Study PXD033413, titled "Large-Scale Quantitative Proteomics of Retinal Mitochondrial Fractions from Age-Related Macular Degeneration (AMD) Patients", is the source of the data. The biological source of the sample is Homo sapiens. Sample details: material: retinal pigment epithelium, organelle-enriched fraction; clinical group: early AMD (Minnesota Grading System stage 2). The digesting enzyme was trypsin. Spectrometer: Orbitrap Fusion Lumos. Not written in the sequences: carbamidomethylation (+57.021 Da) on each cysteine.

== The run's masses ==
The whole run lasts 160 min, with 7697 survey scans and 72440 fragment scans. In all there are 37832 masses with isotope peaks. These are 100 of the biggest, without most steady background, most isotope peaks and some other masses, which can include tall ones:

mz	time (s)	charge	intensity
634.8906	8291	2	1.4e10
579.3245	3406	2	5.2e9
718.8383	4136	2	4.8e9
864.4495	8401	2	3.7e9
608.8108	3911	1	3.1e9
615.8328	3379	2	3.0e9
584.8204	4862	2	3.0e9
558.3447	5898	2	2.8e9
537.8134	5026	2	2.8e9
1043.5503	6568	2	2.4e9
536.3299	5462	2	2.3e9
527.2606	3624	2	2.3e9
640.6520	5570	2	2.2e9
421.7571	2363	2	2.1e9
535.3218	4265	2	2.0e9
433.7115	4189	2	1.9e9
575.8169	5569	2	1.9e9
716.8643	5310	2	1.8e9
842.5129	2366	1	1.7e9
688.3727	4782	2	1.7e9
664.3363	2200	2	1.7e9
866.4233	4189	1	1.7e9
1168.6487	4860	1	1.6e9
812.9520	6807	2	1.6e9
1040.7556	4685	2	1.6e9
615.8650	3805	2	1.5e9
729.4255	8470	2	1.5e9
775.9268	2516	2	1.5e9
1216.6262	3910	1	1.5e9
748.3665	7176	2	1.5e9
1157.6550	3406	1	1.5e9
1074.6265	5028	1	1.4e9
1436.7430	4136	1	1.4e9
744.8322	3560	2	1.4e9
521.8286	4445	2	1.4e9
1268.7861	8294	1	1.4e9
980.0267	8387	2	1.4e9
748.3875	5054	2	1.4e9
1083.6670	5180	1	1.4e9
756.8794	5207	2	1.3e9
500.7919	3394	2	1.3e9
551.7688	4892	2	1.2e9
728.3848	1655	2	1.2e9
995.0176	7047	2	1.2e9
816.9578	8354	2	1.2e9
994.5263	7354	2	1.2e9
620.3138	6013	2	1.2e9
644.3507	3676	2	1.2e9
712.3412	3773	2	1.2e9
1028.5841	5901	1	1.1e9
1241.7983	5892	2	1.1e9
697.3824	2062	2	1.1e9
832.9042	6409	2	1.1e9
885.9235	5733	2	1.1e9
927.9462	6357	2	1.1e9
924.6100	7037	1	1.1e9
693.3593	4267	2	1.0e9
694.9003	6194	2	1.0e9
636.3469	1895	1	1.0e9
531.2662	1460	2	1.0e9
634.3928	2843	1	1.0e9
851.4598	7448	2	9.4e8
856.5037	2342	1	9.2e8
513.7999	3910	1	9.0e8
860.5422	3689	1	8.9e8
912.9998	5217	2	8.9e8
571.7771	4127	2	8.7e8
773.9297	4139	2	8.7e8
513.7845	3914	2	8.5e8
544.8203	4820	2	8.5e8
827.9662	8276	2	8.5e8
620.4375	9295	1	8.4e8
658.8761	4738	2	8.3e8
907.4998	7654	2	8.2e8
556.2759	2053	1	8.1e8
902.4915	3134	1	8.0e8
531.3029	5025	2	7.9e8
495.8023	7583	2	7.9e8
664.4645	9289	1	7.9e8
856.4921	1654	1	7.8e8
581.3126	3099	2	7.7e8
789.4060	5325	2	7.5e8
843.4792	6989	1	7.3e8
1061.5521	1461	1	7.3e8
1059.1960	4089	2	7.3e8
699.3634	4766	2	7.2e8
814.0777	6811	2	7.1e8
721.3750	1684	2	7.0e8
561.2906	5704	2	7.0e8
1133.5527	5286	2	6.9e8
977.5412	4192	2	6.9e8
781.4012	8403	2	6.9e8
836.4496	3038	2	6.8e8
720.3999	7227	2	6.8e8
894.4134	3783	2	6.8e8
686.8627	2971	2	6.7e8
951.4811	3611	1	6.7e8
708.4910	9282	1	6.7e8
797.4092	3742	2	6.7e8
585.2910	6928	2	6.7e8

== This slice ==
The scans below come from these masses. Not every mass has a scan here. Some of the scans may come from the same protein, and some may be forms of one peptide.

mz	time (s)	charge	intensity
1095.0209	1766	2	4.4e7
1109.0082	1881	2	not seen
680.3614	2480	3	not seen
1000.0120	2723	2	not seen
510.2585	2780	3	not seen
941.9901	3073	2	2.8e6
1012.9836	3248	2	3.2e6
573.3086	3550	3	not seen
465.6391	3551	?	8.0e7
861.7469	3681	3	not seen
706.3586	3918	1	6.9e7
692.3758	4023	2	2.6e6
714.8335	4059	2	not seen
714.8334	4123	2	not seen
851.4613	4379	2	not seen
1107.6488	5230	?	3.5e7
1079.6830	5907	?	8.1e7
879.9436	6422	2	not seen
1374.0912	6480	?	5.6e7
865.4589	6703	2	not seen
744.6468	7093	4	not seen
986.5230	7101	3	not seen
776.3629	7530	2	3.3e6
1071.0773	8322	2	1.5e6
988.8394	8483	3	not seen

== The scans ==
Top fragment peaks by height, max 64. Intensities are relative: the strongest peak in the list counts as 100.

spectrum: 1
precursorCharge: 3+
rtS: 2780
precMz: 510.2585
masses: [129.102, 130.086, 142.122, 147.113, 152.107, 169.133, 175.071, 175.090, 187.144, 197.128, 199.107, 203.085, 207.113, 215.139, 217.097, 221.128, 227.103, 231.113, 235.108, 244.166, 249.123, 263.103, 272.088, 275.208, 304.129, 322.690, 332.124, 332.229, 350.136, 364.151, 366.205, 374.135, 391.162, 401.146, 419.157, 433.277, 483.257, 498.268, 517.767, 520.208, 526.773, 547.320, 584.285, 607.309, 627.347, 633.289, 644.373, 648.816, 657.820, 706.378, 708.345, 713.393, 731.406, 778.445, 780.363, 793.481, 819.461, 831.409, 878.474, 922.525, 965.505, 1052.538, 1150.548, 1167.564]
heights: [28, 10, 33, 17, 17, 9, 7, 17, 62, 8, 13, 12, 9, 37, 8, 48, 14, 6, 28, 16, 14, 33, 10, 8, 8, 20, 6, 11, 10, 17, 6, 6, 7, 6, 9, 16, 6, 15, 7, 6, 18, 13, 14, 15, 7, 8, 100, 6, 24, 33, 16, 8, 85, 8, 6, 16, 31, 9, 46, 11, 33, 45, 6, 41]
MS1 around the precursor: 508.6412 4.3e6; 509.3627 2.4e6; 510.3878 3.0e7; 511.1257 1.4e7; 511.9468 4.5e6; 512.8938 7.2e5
Peaks accounted for:
147.113,y1
275.208,y2
332.229,y3
433.277,y4
547.320,y5
644.373,y6
322.690,y6(2+)
731.406,y7
366.205,y7(2+)
878.474,y8
965.505,y9
483.257,y9(2+)
1052.538,y10
526.773,y10(2+)
1167.564,y11
584.285,y11(2+)
657.820,y12(2+)
708.345,y13(2+)
215.139,b2
129.102,y1-H2O
130.086,y1-NH3
627.347,y6-NH3
713.393,y7-H2O
517.767,y10-H2O(2+)
1150.548,y11-NH3
648.816,y12-H2O(2+)
197.128,b2-H2O
633.289,b6-H2O
780.363,b7-H2O
187.144,a2
175.071,int SS
207.113,int SF-CO
217.097,int SF-H2O
221.128,int TF-CO
231.113,int TF-H2O
235.108,int SF
249.123,int TF
263.103,int FD
332.124,int FDS-H2O
350.136,int FDS
364.151,int TFD
498.268,int PNTGK
Hits: {"LTFDSSFSPNTGKK": "high"}
From: Non-selective voltage-gated ion channel VDAC1 (VDAC1, P21796)

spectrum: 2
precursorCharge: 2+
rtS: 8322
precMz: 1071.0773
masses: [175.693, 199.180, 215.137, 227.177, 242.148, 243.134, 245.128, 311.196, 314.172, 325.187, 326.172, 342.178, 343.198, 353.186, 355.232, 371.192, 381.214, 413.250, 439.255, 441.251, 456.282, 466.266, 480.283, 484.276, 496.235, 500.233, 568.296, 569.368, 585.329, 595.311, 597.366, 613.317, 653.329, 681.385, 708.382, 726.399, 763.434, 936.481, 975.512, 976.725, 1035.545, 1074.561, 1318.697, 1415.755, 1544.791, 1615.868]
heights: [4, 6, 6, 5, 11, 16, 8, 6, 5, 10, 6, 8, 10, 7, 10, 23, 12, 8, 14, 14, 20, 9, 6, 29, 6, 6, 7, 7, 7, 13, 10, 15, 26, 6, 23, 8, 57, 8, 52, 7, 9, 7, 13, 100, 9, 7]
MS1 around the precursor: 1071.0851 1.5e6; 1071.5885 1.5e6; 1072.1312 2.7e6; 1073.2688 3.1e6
Peaks accounted for:
381.214,y3
480.283,y4
763.434,y7
975.512,y9
1318.697,y12
1415.755,y13
708.382,y13(2+)
1544.791,y14
243.134,b2
314.172,b3
371.192,b4
484.276,b5
597.366,b6
726.399,b7
353.186,b4-H2O
466.266,b5-H2O
215.137,a2
343.198,a4
456.282,a5
569.368,a6
199.180,int LI-CO
227.177,int LI
242.148,int AGL
245.128,int PF
342.178,int PPF
355.232,int AGLI
441.251,int PPFV
595.311,int PDPSVV
653.329,int PPFVPD
Hits: {"LEAGLIEPPFVPDPSVVYAK": "high"}
From: Rhodopsin kinase GRK7 (GRK7, Q8WTQ7)

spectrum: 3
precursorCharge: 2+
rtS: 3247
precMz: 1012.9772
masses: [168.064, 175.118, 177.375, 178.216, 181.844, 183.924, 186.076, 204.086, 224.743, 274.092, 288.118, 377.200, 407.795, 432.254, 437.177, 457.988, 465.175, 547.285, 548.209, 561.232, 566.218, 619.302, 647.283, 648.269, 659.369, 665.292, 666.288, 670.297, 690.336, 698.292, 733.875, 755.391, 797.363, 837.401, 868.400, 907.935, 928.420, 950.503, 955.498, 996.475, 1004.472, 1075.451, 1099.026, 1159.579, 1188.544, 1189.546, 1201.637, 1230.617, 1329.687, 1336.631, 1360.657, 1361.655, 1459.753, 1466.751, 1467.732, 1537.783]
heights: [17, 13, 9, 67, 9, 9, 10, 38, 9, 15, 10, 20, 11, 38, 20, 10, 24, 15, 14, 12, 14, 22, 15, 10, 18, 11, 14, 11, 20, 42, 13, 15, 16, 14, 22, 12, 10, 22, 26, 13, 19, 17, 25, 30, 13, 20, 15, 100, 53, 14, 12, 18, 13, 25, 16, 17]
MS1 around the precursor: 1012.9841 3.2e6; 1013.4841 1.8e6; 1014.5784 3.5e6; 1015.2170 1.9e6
Peaks accounted for:
377.200,y3
619.302,y5
690.336,y6
837.401,y7
950.503,y8
1360.657,y11
1459.753,y12
465.175,b4
566.218,b5
665.292,b6
1075.451,b9
1188.544,b10
548.209,b5-H2O
647.283,b6-H2O
437.177,a4
1004.472,precursor-NH3(2+)
1361.655,y11 M+1
Hits: {"PDDHTVCHLLFANQTEK": "high"}
From: NADH-cytochrome b5 reductase 3 (CYB5R3, P00387)

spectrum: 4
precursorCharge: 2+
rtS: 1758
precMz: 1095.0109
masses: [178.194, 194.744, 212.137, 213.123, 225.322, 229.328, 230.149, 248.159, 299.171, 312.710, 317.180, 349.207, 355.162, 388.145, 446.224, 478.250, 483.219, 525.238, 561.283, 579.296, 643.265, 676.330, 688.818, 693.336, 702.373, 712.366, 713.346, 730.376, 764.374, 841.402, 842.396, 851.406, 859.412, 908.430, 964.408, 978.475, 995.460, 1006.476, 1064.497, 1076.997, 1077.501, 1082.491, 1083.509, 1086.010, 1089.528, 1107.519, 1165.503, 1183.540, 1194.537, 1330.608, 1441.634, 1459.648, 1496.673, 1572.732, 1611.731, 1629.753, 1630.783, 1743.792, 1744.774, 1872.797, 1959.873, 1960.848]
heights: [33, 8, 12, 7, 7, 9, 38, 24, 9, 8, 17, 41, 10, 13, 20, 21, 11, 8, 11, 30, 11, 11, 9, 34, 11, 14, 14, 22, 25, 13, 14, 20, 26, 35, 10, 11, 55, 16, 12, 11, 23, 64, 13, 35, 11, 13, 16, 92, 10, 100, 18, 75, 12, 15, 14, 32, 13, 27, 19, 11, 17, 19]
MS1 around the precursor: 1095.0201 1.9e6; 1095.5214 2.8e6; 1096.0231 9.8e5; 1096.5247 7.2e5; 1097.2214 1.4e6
Peaks accounted for:
248.159,y2
349.207,y3
478.250,y4
579.296,y5
693.336,y6
764.374,y7
851.406,y8
908.430,y9
995.460,y10
1082.491,y11
1183.540,y12
1330.608,y13
1459.648,y14
1572.732,y15
1629.753,y16
1743.792,y17
1959.873,y19
230.149,b2
317.180,b3
446.224,b4
730.376,b7
859.412,b8
1006.476,b9
1107.519,b10
1496.673,b15
561.283,y5-H2O
1441.634,y14-H2O
1611.731,y16-H2O
212.137,b2-H2O
213.123,b2-NH3
299.171,b3-H2O
712.366,b7-H2O
713.346,b7-NH3
841.402,b8-H2O
1089.528,b10-H2O
702.373,a7
1086.010,precursor-H2O(2+)
388.145,int SENG
Hits: {"TKSENGLEFTSSGSANTETTK": "high"}
From: Non-selective voltage-gated ion channel VDAC1 (VDAC1, P21796)

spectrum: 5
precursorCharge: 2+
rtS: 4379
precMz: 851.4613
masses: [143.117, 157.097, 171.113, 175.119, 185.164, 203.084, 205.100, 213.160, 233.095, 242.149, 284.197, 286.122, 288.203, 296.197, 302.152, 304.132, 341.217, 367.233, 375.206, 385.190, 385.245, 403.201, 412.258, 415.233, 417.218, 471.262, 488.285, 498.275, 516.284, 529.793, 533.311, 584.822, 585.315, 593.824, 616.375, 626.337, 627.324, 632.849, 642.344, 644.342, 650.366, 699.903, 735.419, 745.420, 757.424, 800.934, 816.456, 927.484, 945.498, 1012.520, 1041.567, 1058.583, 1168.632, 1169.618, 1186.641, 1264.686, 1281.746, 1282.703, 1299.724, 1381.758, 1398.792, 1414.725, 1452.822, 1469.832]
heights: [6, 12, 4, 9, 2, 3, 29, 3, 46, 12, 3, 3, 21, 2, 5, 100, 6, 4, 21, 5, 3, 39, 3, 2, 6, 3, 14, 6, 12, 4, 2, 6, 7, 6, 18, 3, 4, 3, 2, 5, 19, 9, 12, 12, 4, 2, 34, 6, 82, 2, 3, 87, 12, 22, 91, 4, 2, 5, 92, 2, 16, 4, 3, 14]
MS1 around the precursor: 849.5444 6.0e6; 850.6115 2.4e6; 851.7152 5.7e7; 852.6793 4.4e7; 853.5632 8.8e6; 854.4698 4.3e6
Peaks accounted for:
175.119,y1
288.203,y2
488.285,y4
616.375,y5
745.420,y6
816.456,y7
945.498,y8
1058.583,y9
529.793,y9(2+)
1186.641,y10
593.824,y10(2+)
1299.724,y11
650.366,y11(2+)
1398.792,y12
699.903,y12(2+)
1469.832,y13
735.419,y13(2+)
800.934,y14(2+)
233.095,b2
304.132,b3
403.201,b4
516.284,b5
644.342,b6
757.424,b7
1414.725,b13
927.484,y8-H2O
1168.632,y10-H2O
1169.618,y10-NH3
584.822,y10-H2O(2+)
585.315,y10-NH3(2+)
1282.703,y11-NH3
1381.758,y12-NH3
286.122,b3-H2O
385.190,b4-H2O
498.275,b5-H2O
626.337,b6-H2O
205.100,a2
375.206,a4
143.117,int AV-CO
171.113,int AV
185.164,int VL-CO
203.084,int MA
213.160,int VL
242.149,int LQ
284.197,int AVL
302.152,int MAV
341.217,int VLQ
412.258,int AVLQ
Hits: {"TMAVLQIEAEKAELR": "high"}
From: NADH dehydrogenase [ubiquinone] 1 beta subcomplex subunit 5, mitochondrial (NDUFB5, O43674)

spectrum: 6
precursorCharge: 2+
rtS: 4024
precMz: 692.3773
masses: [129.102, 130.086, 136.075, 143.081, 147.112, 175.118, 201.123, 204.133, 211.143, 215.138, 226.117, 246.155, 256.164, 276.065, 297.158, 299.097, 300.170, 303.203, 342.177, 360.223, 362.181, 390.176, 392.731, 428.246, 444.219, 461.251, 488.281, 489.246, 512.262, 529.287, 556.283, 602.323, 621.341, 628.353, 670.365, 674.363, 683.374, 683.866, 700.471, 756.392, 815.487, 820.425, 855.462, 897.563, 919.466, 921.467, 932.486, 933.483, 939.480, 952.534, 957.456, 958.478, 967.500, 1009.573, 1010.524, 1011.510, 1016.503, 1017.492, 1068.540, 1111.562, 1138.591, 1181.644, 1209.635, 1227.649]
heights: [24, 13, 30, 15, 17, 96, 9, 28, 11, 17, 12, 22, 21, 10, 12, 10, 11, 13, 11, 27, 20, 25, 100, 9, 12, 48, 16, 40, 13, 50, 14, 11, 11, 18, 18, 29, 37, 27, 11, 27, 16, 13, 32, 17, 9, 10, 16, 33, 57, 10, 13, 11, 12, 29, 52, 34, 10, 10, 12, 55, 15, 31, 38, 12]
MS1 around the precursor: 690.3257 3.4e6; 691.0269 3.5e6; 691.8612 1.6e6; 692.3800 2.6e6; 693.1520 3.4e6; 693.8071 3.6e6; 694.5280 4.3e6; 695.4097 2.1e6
Peaks accounted for:
175.118,y1
246.155,y2
529.287,y4
628.353,y5
392.731,y6(2+)
621.341,y11(2+)
143.081,b2
256.164,b3
428.246,b5
756.392,b8
855.462,b9
1138.591,b11
1209.635,b12
512.262,y4-NH3
939.480,y8-NH3
1010.524,y9-NH3
1111.562,y10-NH3
556.283,y10-NH3(2+)
1181.644,a12
683.374,precursor-H2O(2+)
683.866,precursor-NH3(2+)
215.138,int LT
Hits: {"AALTAGDRVPWAR": "high"}
From: Carnitine O-palmitoyltransferase 1, liver isoform (CPT1A, P50416)

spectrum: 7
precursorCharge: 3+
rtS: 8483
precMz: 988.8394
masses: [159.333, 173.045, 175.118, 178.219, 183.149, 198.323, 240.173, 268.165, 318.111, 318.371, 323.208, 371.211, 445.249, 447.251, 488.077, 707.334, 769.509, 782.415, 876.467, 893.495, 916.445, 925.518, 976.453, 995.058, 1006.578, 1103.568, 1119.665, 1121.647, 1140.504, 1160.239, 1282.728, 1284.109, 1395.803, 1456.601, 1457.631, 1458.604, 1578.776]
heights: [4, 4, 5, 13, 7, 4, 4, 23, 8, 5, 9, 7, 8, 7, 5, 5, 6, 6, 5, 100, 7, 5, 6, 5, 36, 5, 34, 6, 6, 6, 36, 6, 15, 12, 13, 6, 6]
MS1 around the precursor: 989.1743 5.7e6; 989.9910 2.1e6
Peaks accounted for:
175.118,y1
445.249,y4
893.495,y8
447.251,y8(2+)
1006.578,y9
1119.665,y10
1282.728,y11
1395.803,y12
268.165,b3
976.453,b9
1456.601,b13
876.467,y8-NH3
240.173,a3
318.111,int AMD
Hits: {"GPLMVNSNYYAMDLLYILPTHIQAAR": "fairly high"}
From: Carnitine O-palmitoyltransferase 1, liver isoform (CPT1A, P50416)

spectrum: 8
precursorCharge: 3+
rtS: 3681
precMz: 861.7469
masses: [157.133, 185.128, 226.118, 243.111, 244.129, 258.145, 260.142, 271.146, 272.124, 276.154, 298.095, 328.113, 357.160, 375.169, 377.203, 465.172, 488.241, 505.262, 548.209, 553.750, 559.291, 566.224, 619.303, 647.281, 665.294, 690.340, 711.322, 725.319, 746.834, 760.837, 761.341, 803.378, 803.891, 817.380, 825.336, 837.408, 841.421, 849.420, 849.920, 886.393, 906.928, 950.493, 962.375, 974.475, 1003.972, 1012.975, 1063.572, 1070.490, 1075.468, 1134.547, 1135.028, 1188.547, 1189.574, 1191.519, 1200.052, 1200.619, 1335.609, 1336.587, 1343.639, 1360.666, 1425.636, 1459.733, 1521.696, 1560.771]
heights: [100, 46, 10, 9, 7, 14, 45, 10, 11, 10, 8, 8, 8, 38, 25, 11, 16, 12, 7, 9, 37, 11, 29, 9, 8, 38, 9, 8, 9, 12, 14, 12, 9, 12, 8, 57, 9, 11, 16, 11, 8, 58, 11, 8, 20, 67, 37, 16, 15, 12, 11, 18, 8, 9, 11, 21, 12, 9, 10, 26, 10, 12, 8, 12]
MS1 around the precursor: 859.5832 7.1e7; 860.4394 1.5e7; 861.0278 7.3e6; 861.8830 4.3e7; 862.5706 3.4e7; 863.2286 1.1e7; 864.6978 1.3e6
Compared with scan 3, the neutral mass is about 558.28 Da heavier. The peaks in common include that scan's y3, y5, y6, y7, y8, y11 and y12.
Peaks accounted for:
276.154,y2
377.203,y3
505.262,y4
619.303,y5
690.340,y6
837.408,y7
950.493,y8
1063.572,y9
1200.619,y10
1360.666,y11
1459.733,y12
1560.771,y13
849.420,y14(2+)
906.928,y15(2+)
1012.975,y17(2+)
1070.490,y18(2+)
1134.547,y19(2+)
1200.052,y20(2+)
185.128,b2
559.291,b5
886.393,b8
760.837,b13(2+)
817.380,b14(2+)
258.145,y2-H2O
244.129,y4-H2O(2+)
1343.639,y11-NH3
1003.972,y17-H2O(2+)
271.146,b5-H2O(2+)
553.750,b10-H2O(2+)
157.133,a2
260.142,int MK
298.095,int CH
328.113,int DPD
375.169,int MKD
465.172,int PDDH
761.341,b13(2+) M+1
849.920,y14(2+) M+1
Hits: {"AIMKDPDDHTVCHLLFANQTEK": "high"}
From: NADH-cytochrome b5 reductase 3 (CYB5R3, P00387)

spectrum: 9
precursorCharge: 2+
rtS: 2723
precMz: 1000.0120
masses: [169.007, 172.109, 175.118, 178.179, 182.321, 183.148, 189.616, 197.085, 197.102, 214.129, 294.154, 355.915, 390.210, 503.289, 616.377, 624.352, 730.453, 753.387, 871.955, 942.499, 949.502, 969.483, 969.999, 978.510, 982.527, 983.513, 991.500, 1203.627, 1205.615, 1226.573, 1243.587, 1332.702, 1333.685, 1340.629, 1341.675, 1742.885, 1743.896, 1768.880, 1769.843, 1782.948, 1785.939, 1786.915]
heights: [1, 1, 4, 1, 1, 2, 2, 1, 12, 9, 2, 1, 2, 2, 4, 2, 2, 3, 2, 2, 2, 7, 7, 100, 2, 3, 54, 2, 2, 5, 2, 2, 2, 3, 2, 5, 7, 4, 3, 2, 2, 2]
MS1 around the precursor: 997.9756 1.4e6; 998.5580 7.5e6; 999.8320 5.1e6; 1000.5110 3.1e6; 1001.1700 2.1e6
Peaks accounted for:
175.118,y1
390.210,y4
503.289,y5
616.377,y6
214.129,b2
624.352,b6
753.387,b7
1768.880,y16-NH3
197.102,b2-NH3
294.154,b3-NH3
991.500,precursor-NH3(2+)
Hits: {"GRPLAEESEQ(+0.98)ERLLGGTR": "fairly high"}
From: Solute carrier family 35 member F6 (SLC35F6, Q8N357)

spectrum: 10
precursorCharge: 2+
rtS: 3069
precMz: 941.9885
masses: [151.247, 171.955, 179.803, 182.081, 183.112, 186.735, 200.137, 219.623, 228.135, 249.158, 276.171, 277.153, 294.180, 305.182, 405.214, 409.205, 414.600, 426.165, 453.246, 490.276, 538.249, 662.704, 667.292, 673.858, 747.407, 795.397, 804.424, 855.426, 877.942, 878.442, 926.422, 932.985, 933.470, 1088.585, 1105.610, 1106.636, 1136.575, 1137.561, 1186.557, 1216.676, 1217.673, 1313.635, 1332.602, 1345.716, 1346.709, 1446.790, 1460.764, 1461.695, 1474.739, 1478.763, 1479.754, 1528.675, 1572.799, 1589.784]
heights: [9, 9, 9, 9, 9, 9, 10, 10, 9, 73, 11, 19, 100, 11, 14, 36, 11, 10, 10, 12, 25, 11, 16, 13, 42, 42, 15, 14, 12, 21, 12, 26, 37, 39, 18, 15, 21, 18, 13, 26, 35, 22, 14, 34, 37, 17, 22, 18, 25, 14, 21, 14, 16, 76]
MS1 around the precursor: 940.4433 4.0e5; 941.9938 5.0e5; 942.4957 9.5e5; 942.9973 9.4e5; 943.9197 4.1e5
Peaks accounted for:
294.180,y2
409.205,y3
538.249,y4
667.292,y5
795.397,y6
926.422,y7
1136.575,y9
1478.763,y12
277.153,b2
405.214,b3
747.407,b6
1088.585,b9
1216.676,b10
1345.716,b11
1474.739,b12
1589.784,b13
276.171,y2-H2O
1460.764,y12-H2O
249.158,a2
932.985,precursor-H2O(2+)
933.470,precursor-NH3(2+)
1217.673,b10 M+1
1346.709,b11 M+1
1479.754,y12 M+1
Hits: {"YLQSVRPLMKEEDFK": "high"}
From: Carnitine O-palmitoyltransferase 1, liver isoform (CPT1A, P50416)

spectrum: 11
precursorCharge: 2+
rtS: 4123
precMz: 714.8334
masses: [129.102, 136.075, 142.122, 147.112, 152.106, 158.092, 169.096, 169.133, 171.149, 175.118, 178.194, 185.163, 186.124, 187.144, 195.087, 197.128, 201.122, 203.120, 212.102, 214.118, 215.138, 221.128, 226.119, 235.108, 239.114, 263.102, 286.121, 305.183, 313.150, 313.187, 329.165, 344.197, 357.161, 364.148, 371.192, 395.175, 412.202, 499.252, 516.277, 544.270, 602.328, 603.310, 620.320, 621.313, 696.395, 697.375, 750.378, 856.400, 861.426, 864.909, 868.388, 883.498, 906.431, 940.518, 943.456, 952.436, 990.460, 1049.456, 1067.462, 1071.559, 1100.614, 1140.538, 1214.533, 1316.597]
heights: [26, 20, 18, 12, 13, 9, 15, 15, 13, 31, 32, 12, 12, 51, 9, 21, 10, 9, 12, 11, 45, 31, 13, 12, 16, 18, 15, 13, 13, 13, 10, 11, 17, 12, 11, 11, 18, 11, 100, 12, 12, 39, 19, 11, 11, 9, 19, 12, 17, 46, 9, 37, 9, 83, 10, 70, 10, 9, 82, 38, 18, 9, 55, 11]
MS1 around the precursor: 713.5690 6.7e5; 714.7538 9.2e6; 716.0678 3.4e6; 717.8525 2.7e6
Peaks accounted for:
147.112,y1
305.183,y3
516.277,y5
603.310,y6
750.378,y7
952.436,y9
1067.462,y10
1214.533,y11
215.138,b2
129.102,y1-H2O
186.124,y2-H2O
499.252,y5-NH3
1049.456,y10-H2O
197.128,b2-H2O
344.197,b3-H2O
187.144,a2
313.150,int PNT
364.148,int TFD
Hits: {"LTFDS(+27.99)SFSPNTGK": "low", "LTFDSS(+27.99)FSPNTGK": "low"}
Too few site-determining ions to place the modification firmly.
From: Non-selective voltage-gated ion channel VDAC1 (VDAC1, P21796)

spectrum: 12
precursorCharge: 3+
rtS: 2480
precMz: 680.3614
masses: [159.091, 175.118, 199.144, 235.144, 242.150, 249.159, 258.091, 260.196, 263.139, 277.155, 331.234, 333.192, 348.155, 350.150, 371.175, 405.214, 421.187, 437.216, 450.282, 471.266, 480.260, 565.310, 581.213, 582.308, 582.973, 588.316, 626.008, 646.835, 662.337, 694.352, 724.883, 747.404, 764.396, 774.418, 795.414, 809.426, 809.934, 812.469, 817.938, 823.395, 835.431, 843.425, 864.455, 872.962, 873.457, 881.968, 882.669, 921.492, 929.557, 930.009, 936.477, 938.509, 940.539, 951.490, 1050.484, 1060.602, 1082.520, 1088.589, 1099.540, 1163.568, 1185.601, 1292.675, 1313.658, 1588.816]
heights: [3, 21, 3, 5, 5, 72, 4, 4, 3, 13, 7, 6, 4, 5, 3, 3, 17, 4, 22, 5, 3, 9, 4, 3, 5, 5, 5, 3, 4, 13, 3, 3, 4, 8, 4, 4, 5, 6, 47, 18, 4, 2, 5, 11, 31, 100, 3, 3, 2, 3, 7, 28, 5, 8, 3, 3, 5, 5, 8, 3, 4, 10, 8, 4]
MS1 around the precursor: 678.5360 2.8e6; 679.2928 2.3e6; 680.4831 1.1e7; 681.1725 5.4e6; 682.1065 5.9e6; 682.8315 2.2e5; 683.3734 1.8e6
Relative to scan 10, this peptide measures about 156.10 Da heavier. Recurring here: that scan's b2, b3 and b9. Moved by the same mass: that scan's y2 to 450.282 (y3 here), y3 to 565.310 (y4 here), y4 to 694.352 (y5 here), y5 to 823.395 (y6 here), y6 to 951.490 (y7 here).
Peaks accounted for:
175.118,y1
450.282,y3
565.310,y4
694.352,y5
823.395,y6
951.490,y7
1082.520,y8
1292.675,y10
646.835,y10(2+)
724.883,y11(2+)
774.418,y12(2+)
817.938,y13(2+)
881.968,y14(2+)
588.316,y14(3+)
938.509,y15(2+)
626.008,y15(3+)
277.155,b2
405.214,b3
1088.589,b9
809.426,y13-NH3(2+)
872.962,y14-H2O(2+)
873.457,y14-NH3(2+)
249.159,a2
1060.602,a9
242.150,int LQ
471.266,int QSVR
809.934,y13-NH3(2+) M+1
Hits: {"YLQSVRPLMKEEDFKR": "high"}
From: Carnitine O-palmitoyltransferase 1, liver isoform (CPT1A, P50416)

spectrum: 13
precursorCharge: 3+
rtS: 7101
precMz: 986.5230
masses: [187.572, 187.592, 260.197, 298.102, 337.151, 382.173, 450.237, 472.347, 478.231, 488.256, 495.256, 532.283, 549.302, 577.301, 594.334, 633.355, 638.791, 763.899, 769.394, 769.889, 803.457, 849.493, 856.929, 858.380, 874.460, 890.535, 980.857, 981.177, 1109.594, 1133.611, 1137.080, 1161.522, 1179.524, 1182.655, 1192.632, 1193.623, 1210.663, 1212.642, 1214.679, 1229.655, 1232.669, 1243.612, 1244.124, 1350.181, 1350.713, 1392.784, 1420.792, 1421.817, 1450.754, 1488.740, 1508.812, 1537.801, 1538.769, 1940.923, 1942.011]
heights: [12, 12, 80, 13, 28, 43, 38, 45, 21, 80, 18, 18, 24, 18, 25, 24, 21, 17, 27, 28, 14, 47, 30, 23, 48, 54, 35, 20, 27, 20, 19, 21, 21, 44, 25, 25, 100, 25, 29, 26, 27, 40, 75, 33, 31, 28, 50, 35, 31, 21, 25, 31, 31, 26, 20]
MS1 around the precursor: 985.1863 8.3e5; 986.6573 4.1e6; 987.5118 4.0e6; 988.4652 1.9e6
Peaks accounted for:
260.197,y2
472.347,y4
890.535,y8
1450.754,y13
1537.801,y14
769.394,y14(2+)
874.460,y16(2+)
382.173,b4
495.256,b5
594.334,b6
849.493,b8
1109.594,b10
1210.663,b11
1420.792,b13
1243.612,b23(2+)
478.231,b5-NH3
577.301,b6-NH3
1192.632,b11-H2O
1193.623,b11-NH3
980.857,precursor-NH3(3+)
769.889,y14(2+) M+1
1244.124,b23(2+) M+1
Hits: {"ID(-18.01)GNLVVRPYTPISSDDDKGFVDLVIK": "very low"}
From: NADH-cytochrome b5 reductase 3 (CYB5R3, P00387), if the peptide is right

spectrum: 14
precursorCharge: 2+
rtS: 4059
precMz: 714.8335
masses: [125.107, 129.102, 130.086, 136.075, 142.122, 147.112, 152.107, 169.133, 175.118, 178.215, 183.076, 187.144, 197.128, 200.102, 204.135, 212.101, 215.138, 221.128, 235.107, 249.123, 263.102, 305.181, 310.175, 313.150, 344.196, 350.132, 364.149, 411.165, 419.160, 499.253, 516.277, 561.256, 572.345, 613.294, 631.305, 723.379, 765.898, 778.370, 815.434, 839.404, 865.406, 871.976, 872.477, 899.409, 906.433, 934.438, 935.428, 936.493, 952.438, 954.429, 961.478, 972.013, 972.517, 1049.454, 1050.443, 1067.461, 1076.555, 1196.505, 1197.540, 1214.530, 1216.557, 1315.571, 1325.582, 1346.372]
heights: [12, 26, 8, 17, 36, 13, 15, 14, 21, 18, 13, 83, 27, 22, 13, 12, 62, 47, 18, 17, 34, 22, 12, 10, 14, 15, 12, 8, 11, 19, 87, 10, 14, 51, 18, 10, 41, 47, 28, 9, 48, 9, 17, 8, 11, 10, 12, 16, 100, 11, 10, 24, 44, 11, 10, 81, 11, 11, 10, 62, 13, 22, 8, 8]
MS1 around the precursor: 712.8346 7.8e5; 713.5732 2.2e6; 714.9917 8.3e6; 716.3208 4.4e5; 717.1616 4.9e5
Compared with scan 1, the neutral mass is about 100.10 Da lighter. The peaks in common include scan 1's b2 and y1. Shifted by that mass: that scan's y7 to 631.305 (y6 here), y8 to 778.370 (y7 here), y9 to 865.406 (y8 here), y10 to 952.438 (y9 here), y11 to 1067.461 (y10 here).
Peaks accounted for:
147.112,y1
204.135,y2
305.181,y3
516.277,y5
631.305,y6
778.370,y7
865.406,y8
952.438,y9
1067.461,y10
1214.530,y11
1315.571,y12
215.138,b2
129.102,y1-H2O
130.086,y1-NH3
499.253,y5-NH3
613.294,y6-H2O
934.438,y9-H2O
1049.454,y10-H2O
1050.443,y10-NH3
1196.505,y11-H2O
197.128,b2-H2O
344.196,b3-H2O
187.144,a2
212.101,int PN
221.128,int TF-CO
235.107,int SF
249.123,int TF
263.102,int FD
313.150,int PNT
350.132,int FDS
364.149,int TFD
Hits: {"LTFDSSFS(+27.99)PNTGK": "fairly high"}
From: Non-selective voltage-gated ion channel VDAC1 (VDAC1, P21796)

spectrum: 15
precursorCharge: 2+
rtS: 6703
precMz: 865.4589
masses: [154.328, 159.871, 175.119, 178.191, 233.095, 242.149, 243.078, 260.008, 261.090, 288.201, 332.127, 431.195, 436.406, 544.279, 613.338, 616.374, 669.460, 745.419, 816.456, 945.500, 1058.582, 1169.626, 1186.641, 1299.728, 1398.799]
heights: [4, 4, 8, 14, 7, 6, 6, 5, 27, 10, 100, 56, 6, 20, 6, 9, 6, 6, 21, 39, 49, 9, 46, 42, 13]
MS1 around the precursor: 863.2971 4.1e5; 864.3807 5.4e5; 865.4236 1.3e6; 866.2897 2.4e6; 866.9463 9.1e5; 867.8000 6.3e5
Against scan 5, the neutral mass is about 28.00 Da heavier. Recurring here: scan 5's y5, y6, y7, y8, y9, y10, y11 and y12. Shifted by that mass: that scan's b2 to 261.090, b3 to 332.127, b4 to 431.195, b5 to 544.279.
Peaks accounted for:
175.119,y1
288.201,y2
616.374,y5
745.419,y6
816.456,y7
945.500,y8
1058.582,y9
1186.641,y10
1299.728,y11
1398.799,y12
261.090,b2
332.127,b3
431.195,b4
544.279,b5
243.078,b2-H2O
233.095,a2
242.149,int LQ
Hits: {"(+27.99)-TMAVLQIEAEKAELR": "medium", "T(+27.99)MAVLQIEAEKAELR": "very low"}
Too few site-determining ions to place the modification firmly.
From: NADH dehydrogenase [ubiquinone] 1 beta subcomplex subunit 5, mitochondrial (NDUFB5, O43674)

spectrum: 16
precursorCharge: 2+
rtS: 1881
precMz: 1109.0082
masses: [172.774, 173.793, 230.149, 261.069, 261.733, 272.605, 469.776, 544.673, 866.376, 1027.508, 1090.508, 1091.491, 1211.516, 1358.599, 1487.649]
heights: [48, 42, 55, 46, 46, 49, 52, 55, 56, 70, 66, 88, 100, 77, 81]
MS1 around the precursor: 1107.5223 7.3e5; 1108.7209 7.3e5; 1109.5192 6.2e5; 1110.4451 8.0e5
Peaks accounted for:
1211.516,y12
1358.599,y13
1487.649,y14
230.149,b2
1090.508,b10-NH3
Hits: {"TKSENGLEFTSSGS(+27.99)ANTETTK": "very low", "TKSENGLEFTSS(+27.99)GSANTETTK": "very low", "TKSENGLEFTS(+27.99)SGSANTETTK": "very low"}
Too few site-determining ions to place the modification firmly.
From: Non-selective voltage-gated ion channel VDAC1 (VDAC1, P21796), if the peptide is right

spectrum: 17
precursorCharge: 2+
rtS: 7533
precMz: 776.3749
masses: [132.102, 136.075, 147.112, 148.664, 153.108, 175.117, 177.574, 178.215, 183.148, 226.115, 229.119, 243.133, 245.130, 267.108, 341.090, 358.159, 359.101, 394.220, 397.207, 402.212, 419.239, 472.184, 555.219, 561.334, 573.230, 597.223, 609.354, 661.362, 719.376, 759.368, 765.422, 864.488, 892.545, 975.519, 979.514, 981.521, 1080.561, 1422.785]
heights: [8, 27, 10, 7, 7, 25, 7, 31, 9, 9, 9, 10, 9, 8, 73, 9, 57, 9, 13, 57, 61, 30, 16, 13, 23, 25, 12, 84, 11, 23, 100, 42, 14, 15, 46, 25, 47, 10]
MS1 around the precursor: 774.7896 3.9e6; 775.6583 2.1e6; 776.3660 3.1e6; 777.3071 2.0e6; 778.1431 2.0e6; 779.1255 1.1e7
Peaks accounted for:
175.117,y1
561.334,y5
765.422,y7
864.488,y8
979.514,y9
1080.561,y10
359.101,b3
472.184,b4
573.230,b5
341.090,b3-H2O
555.219,b5-H2O
Hits: {"CSQ(-17.03)LTDVGFTTLAR": "medium"}
From: F-box/LRR-repeat protein 20 (FBXL20, Q96IG2), if the peptide is right

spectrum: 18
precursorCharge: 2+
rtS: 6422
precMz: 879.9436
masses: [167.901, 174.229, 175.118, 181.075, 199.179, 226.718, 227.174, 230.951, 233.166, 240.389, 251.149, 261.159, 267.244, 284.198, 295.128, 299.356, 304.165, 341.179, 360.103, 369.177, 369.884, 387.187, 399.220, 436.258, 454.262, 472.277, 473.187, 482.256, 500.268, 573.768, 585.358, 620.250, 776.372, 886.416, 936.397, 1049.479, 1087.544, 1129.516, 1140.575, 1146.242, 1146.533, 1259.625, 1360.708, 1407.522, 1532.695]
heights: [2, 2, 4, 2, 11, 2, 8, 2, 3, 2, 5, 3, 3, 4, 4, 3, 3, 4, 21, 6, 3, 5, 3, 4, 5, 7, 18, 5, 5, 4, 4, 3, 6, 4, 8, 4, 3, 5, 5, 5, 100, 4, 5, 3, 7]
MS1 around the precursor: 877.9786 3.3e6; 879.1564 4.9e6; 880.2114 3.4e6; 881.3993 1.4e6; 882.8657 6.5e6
Peaks accounted for:
175.118,y1
304.165,y2
776.372,y6
936.397,y7
1049.479,y8
1146.533,y9
573.768,y9(2+)
1259.625,y10
1532.695,y13
227.174,b2
284.198,b3
399.220,b4
500.268,b5
1129.516,y9-NH3
482.256,b5-H2O
199.179,a2
472.277,a5
387.187,int LGS(+27.99)T
Hits: {"LLGS(+27.99)TIPLCSAQWER": "fairly high"}
From: Carnitine O-palmitoyltransferase 1, liver isoform (CPT1A, P50416)

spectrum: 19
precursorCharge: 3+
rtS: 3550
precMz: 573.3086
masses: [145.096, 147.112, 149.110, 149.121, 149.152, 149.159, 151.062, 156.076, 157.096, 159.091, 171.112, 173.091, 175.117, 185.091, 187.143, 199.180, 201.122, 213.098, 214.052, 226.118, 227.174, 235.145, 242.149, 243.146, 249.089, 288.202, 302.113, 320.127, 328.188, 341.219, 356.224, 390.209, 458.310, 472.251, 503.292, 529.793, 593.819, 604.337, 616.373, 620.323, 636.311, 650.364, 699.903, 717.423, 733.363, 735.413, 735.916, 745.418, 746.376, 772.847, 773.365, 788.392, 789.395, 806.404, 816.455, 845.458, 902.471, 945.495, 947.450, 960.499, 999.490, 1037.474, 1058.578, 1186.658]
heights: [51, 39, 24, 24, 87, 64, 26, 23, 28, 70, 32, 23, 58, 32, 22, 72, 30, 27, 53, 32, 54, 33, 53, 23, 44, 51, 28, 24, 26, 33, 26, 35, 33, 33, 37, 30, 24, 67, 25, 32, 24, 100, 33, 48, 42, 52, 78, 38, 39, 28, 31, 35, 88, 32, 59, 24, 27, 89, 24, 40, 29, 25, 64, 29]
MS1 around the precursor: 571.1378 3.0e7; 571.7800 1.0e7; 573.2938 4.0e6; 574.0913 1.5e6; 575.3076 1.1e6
Against scan 5, this peptide measures about 16.00 Da heavier. Shared peaks include that scan's y7, y8, y9, y9(2+), y10(2+), y11(2+), y12(2+) and y13(2+). Moved by the same mass: that scan's b2 to 249.089, b3 to 320.127.
Peaks accounted for:
175.117,y1
288.202,y2
616.373,y5
745.418,y6
816.455,y7
945.495,y8
1058.578,y9
529.793,y9(2+)
593.819,y10(2+)
650.364,y11(2+)
699.903,y12(2+)
735.413,y13(2+)
249.089,b2
320.127,b3
902.471,b8
185.091,b2-CH4SO
302.113,b3-H2O
341.219,int VLQ
735.916,y13(2+) M+1
Hits: {"TM(+15.99)AVLQIEAEKAELR": "high"}
From: NADH dehydrogenase [ubiquinone] 1 beta subcomplex subunit 5, mitochondrial (NDUFB5, O43674)

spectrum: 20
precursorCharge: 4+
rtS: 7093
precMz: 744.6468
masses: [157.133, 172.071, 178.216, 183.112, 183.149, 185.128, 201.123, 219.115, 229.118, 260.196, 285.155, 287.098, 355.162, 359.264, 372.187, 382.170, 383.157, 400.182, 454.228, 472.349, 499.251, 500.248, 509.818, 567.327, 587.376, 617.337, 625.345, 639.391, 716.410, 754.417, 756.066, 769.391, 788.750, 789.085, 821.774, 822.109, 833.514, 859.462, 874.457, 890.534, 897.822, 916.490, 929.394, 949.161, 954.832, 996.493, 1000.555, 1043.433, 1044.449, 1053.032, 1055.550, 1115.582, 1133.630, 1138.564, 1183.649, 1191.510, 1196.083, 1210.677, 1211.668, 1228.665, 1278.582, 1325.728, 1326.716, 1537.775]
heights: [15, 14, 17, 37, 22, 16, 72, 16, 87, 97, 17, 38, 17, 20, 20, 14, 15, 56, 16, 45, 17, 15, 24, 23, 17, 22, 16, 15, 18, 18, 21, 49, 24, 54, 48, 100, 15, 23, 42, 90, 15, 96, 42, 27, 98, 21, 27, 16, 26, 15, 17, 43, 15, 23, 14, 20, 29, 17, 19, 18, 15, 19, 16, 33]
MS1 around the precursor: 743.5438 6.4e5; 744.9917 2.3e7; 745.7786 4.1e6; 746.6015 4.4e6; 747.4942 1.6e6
Peaks accounted for:
260.196,y2
359.264,y3
472.349,y4
587.376,y5
833.514,y7
890.534,y8
509.818,y9(2+)
567.327,y10(2+)
1537.775,y14
769.391,y14(2+)
874.457,y16(2+)
788.750,y21(3+)
821.774,y22(3+)
859.462,y23(3+)
916.490,y25(3+)
954.832,y26(3+)
229.118,b2
400.182,b4
1228.665,b11
1325.728,b12
382.170,b4-H2O
383.157,b4-NH3
754.417,b14-H2O(2+)
201.123,a2
372.187,a4
172.071,int GN
285.155,int GNL
287.098,int DGN
789.085,y21(3+) M+1
822.109,y22(3+) M+1
Hits: {"IDGNLVVRPYTPISSDDDKGFVDLVIK": "high"}
From: NADH-cytochrome b5 reductase 3 (CYB5R3, P00387)

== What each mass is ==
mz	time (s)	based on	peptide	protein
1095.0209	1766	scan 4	TKSENGLEFTSSGSANTETTK	VDAC1
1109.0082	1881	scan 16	TKSENGLEFTSSGS(+27.99)ANTETTK (only a guess)	VDAC1, if the peptide is right
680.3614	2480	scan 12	YLQSVRPLMKEEDFKR	CPT1A
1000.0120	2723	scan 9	GRPLAEESEQ(+0.98)ERLLGGTR	SLC35F6
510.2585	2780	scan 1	LTFDSSFSPNTGKK	VDAC1
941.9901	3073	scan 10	YLQSVRPLMKEEDFK	CPT1A
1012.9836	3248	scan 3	PDDHTVCHLLFANQTEK	CYB5R3
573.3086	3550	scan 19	TM(+15.99)AVLQIEAEKAELR	NDUFB5
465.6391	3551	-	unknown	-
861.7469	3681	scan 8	AIMKDPDDHTVCHLLFANQTEK	CYB5R3
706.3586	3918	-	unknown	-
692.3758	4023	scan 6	AALTAGDRVPWAR	CPT1A
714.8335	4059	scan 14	LTFDSSFS(+27.99)PNTGK	VDAC1
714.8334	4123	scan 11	LTFDS(+27.99)SFSPNTGK (site uncertain)	VDAC1
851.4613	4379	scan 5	TMAVLQIEAEKAELR	NDUFB5
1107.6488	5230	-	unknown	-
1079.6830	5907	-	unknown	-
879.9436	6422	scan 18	LLGS(+27.99)TIPLCSAQWER	CPT1A
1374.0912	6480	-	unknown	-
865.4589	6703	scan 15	(+27.99)-TMAVLQIEAEKAELR (site uncertain)	NDUFB5
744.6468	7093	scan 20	IDGNLVVRPYTPISSDDDKGFVDLVIK	CYB5R3
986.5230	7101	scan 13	ID(-18.01)GNLVVRPYTPISSDDDKGFVDLVIK (only a guess)	CYB5R3, if the peptide is right
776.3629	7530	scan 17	CSQ(-17.03)LTDVGFTTLAR (uncertain)	FBXL20, if the peptide is right
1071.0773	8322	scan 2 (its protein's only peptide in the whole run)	LEAGLIEPPFVPDPSVVYAK	GRK7 (rests on one peptide)
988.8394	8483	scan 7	GPLMVNSNYYAMDLLYILPTHIQAAR	CPT1A

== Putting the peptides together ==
- Scans 1, 4, 11 and 14: 3 peptides of Non-selective voltage-gated ion channel VDAC1 (VDAC1, P21796). These scans cover residues 33-53 and 97-110 of its 283 residues. Scan 16 may belong here too.
- Scans 3, 8 and 20: 3 peptides of NADH-cytochrome b5 reductase 3 (CYB5R3, P00387). These scans cover residues 85-111 and 193-214 of its 301 residues. Scan 13 may belong here too.
- Scans 6, 7, 10, 12 and 18: 5 peptides of Carnitine O-palmitoyltransferase 1, liver isoform (CPT1A, P50416). These scans cover residues 186-201, 246-271, 296-310 and 381-393 of its 773 residues.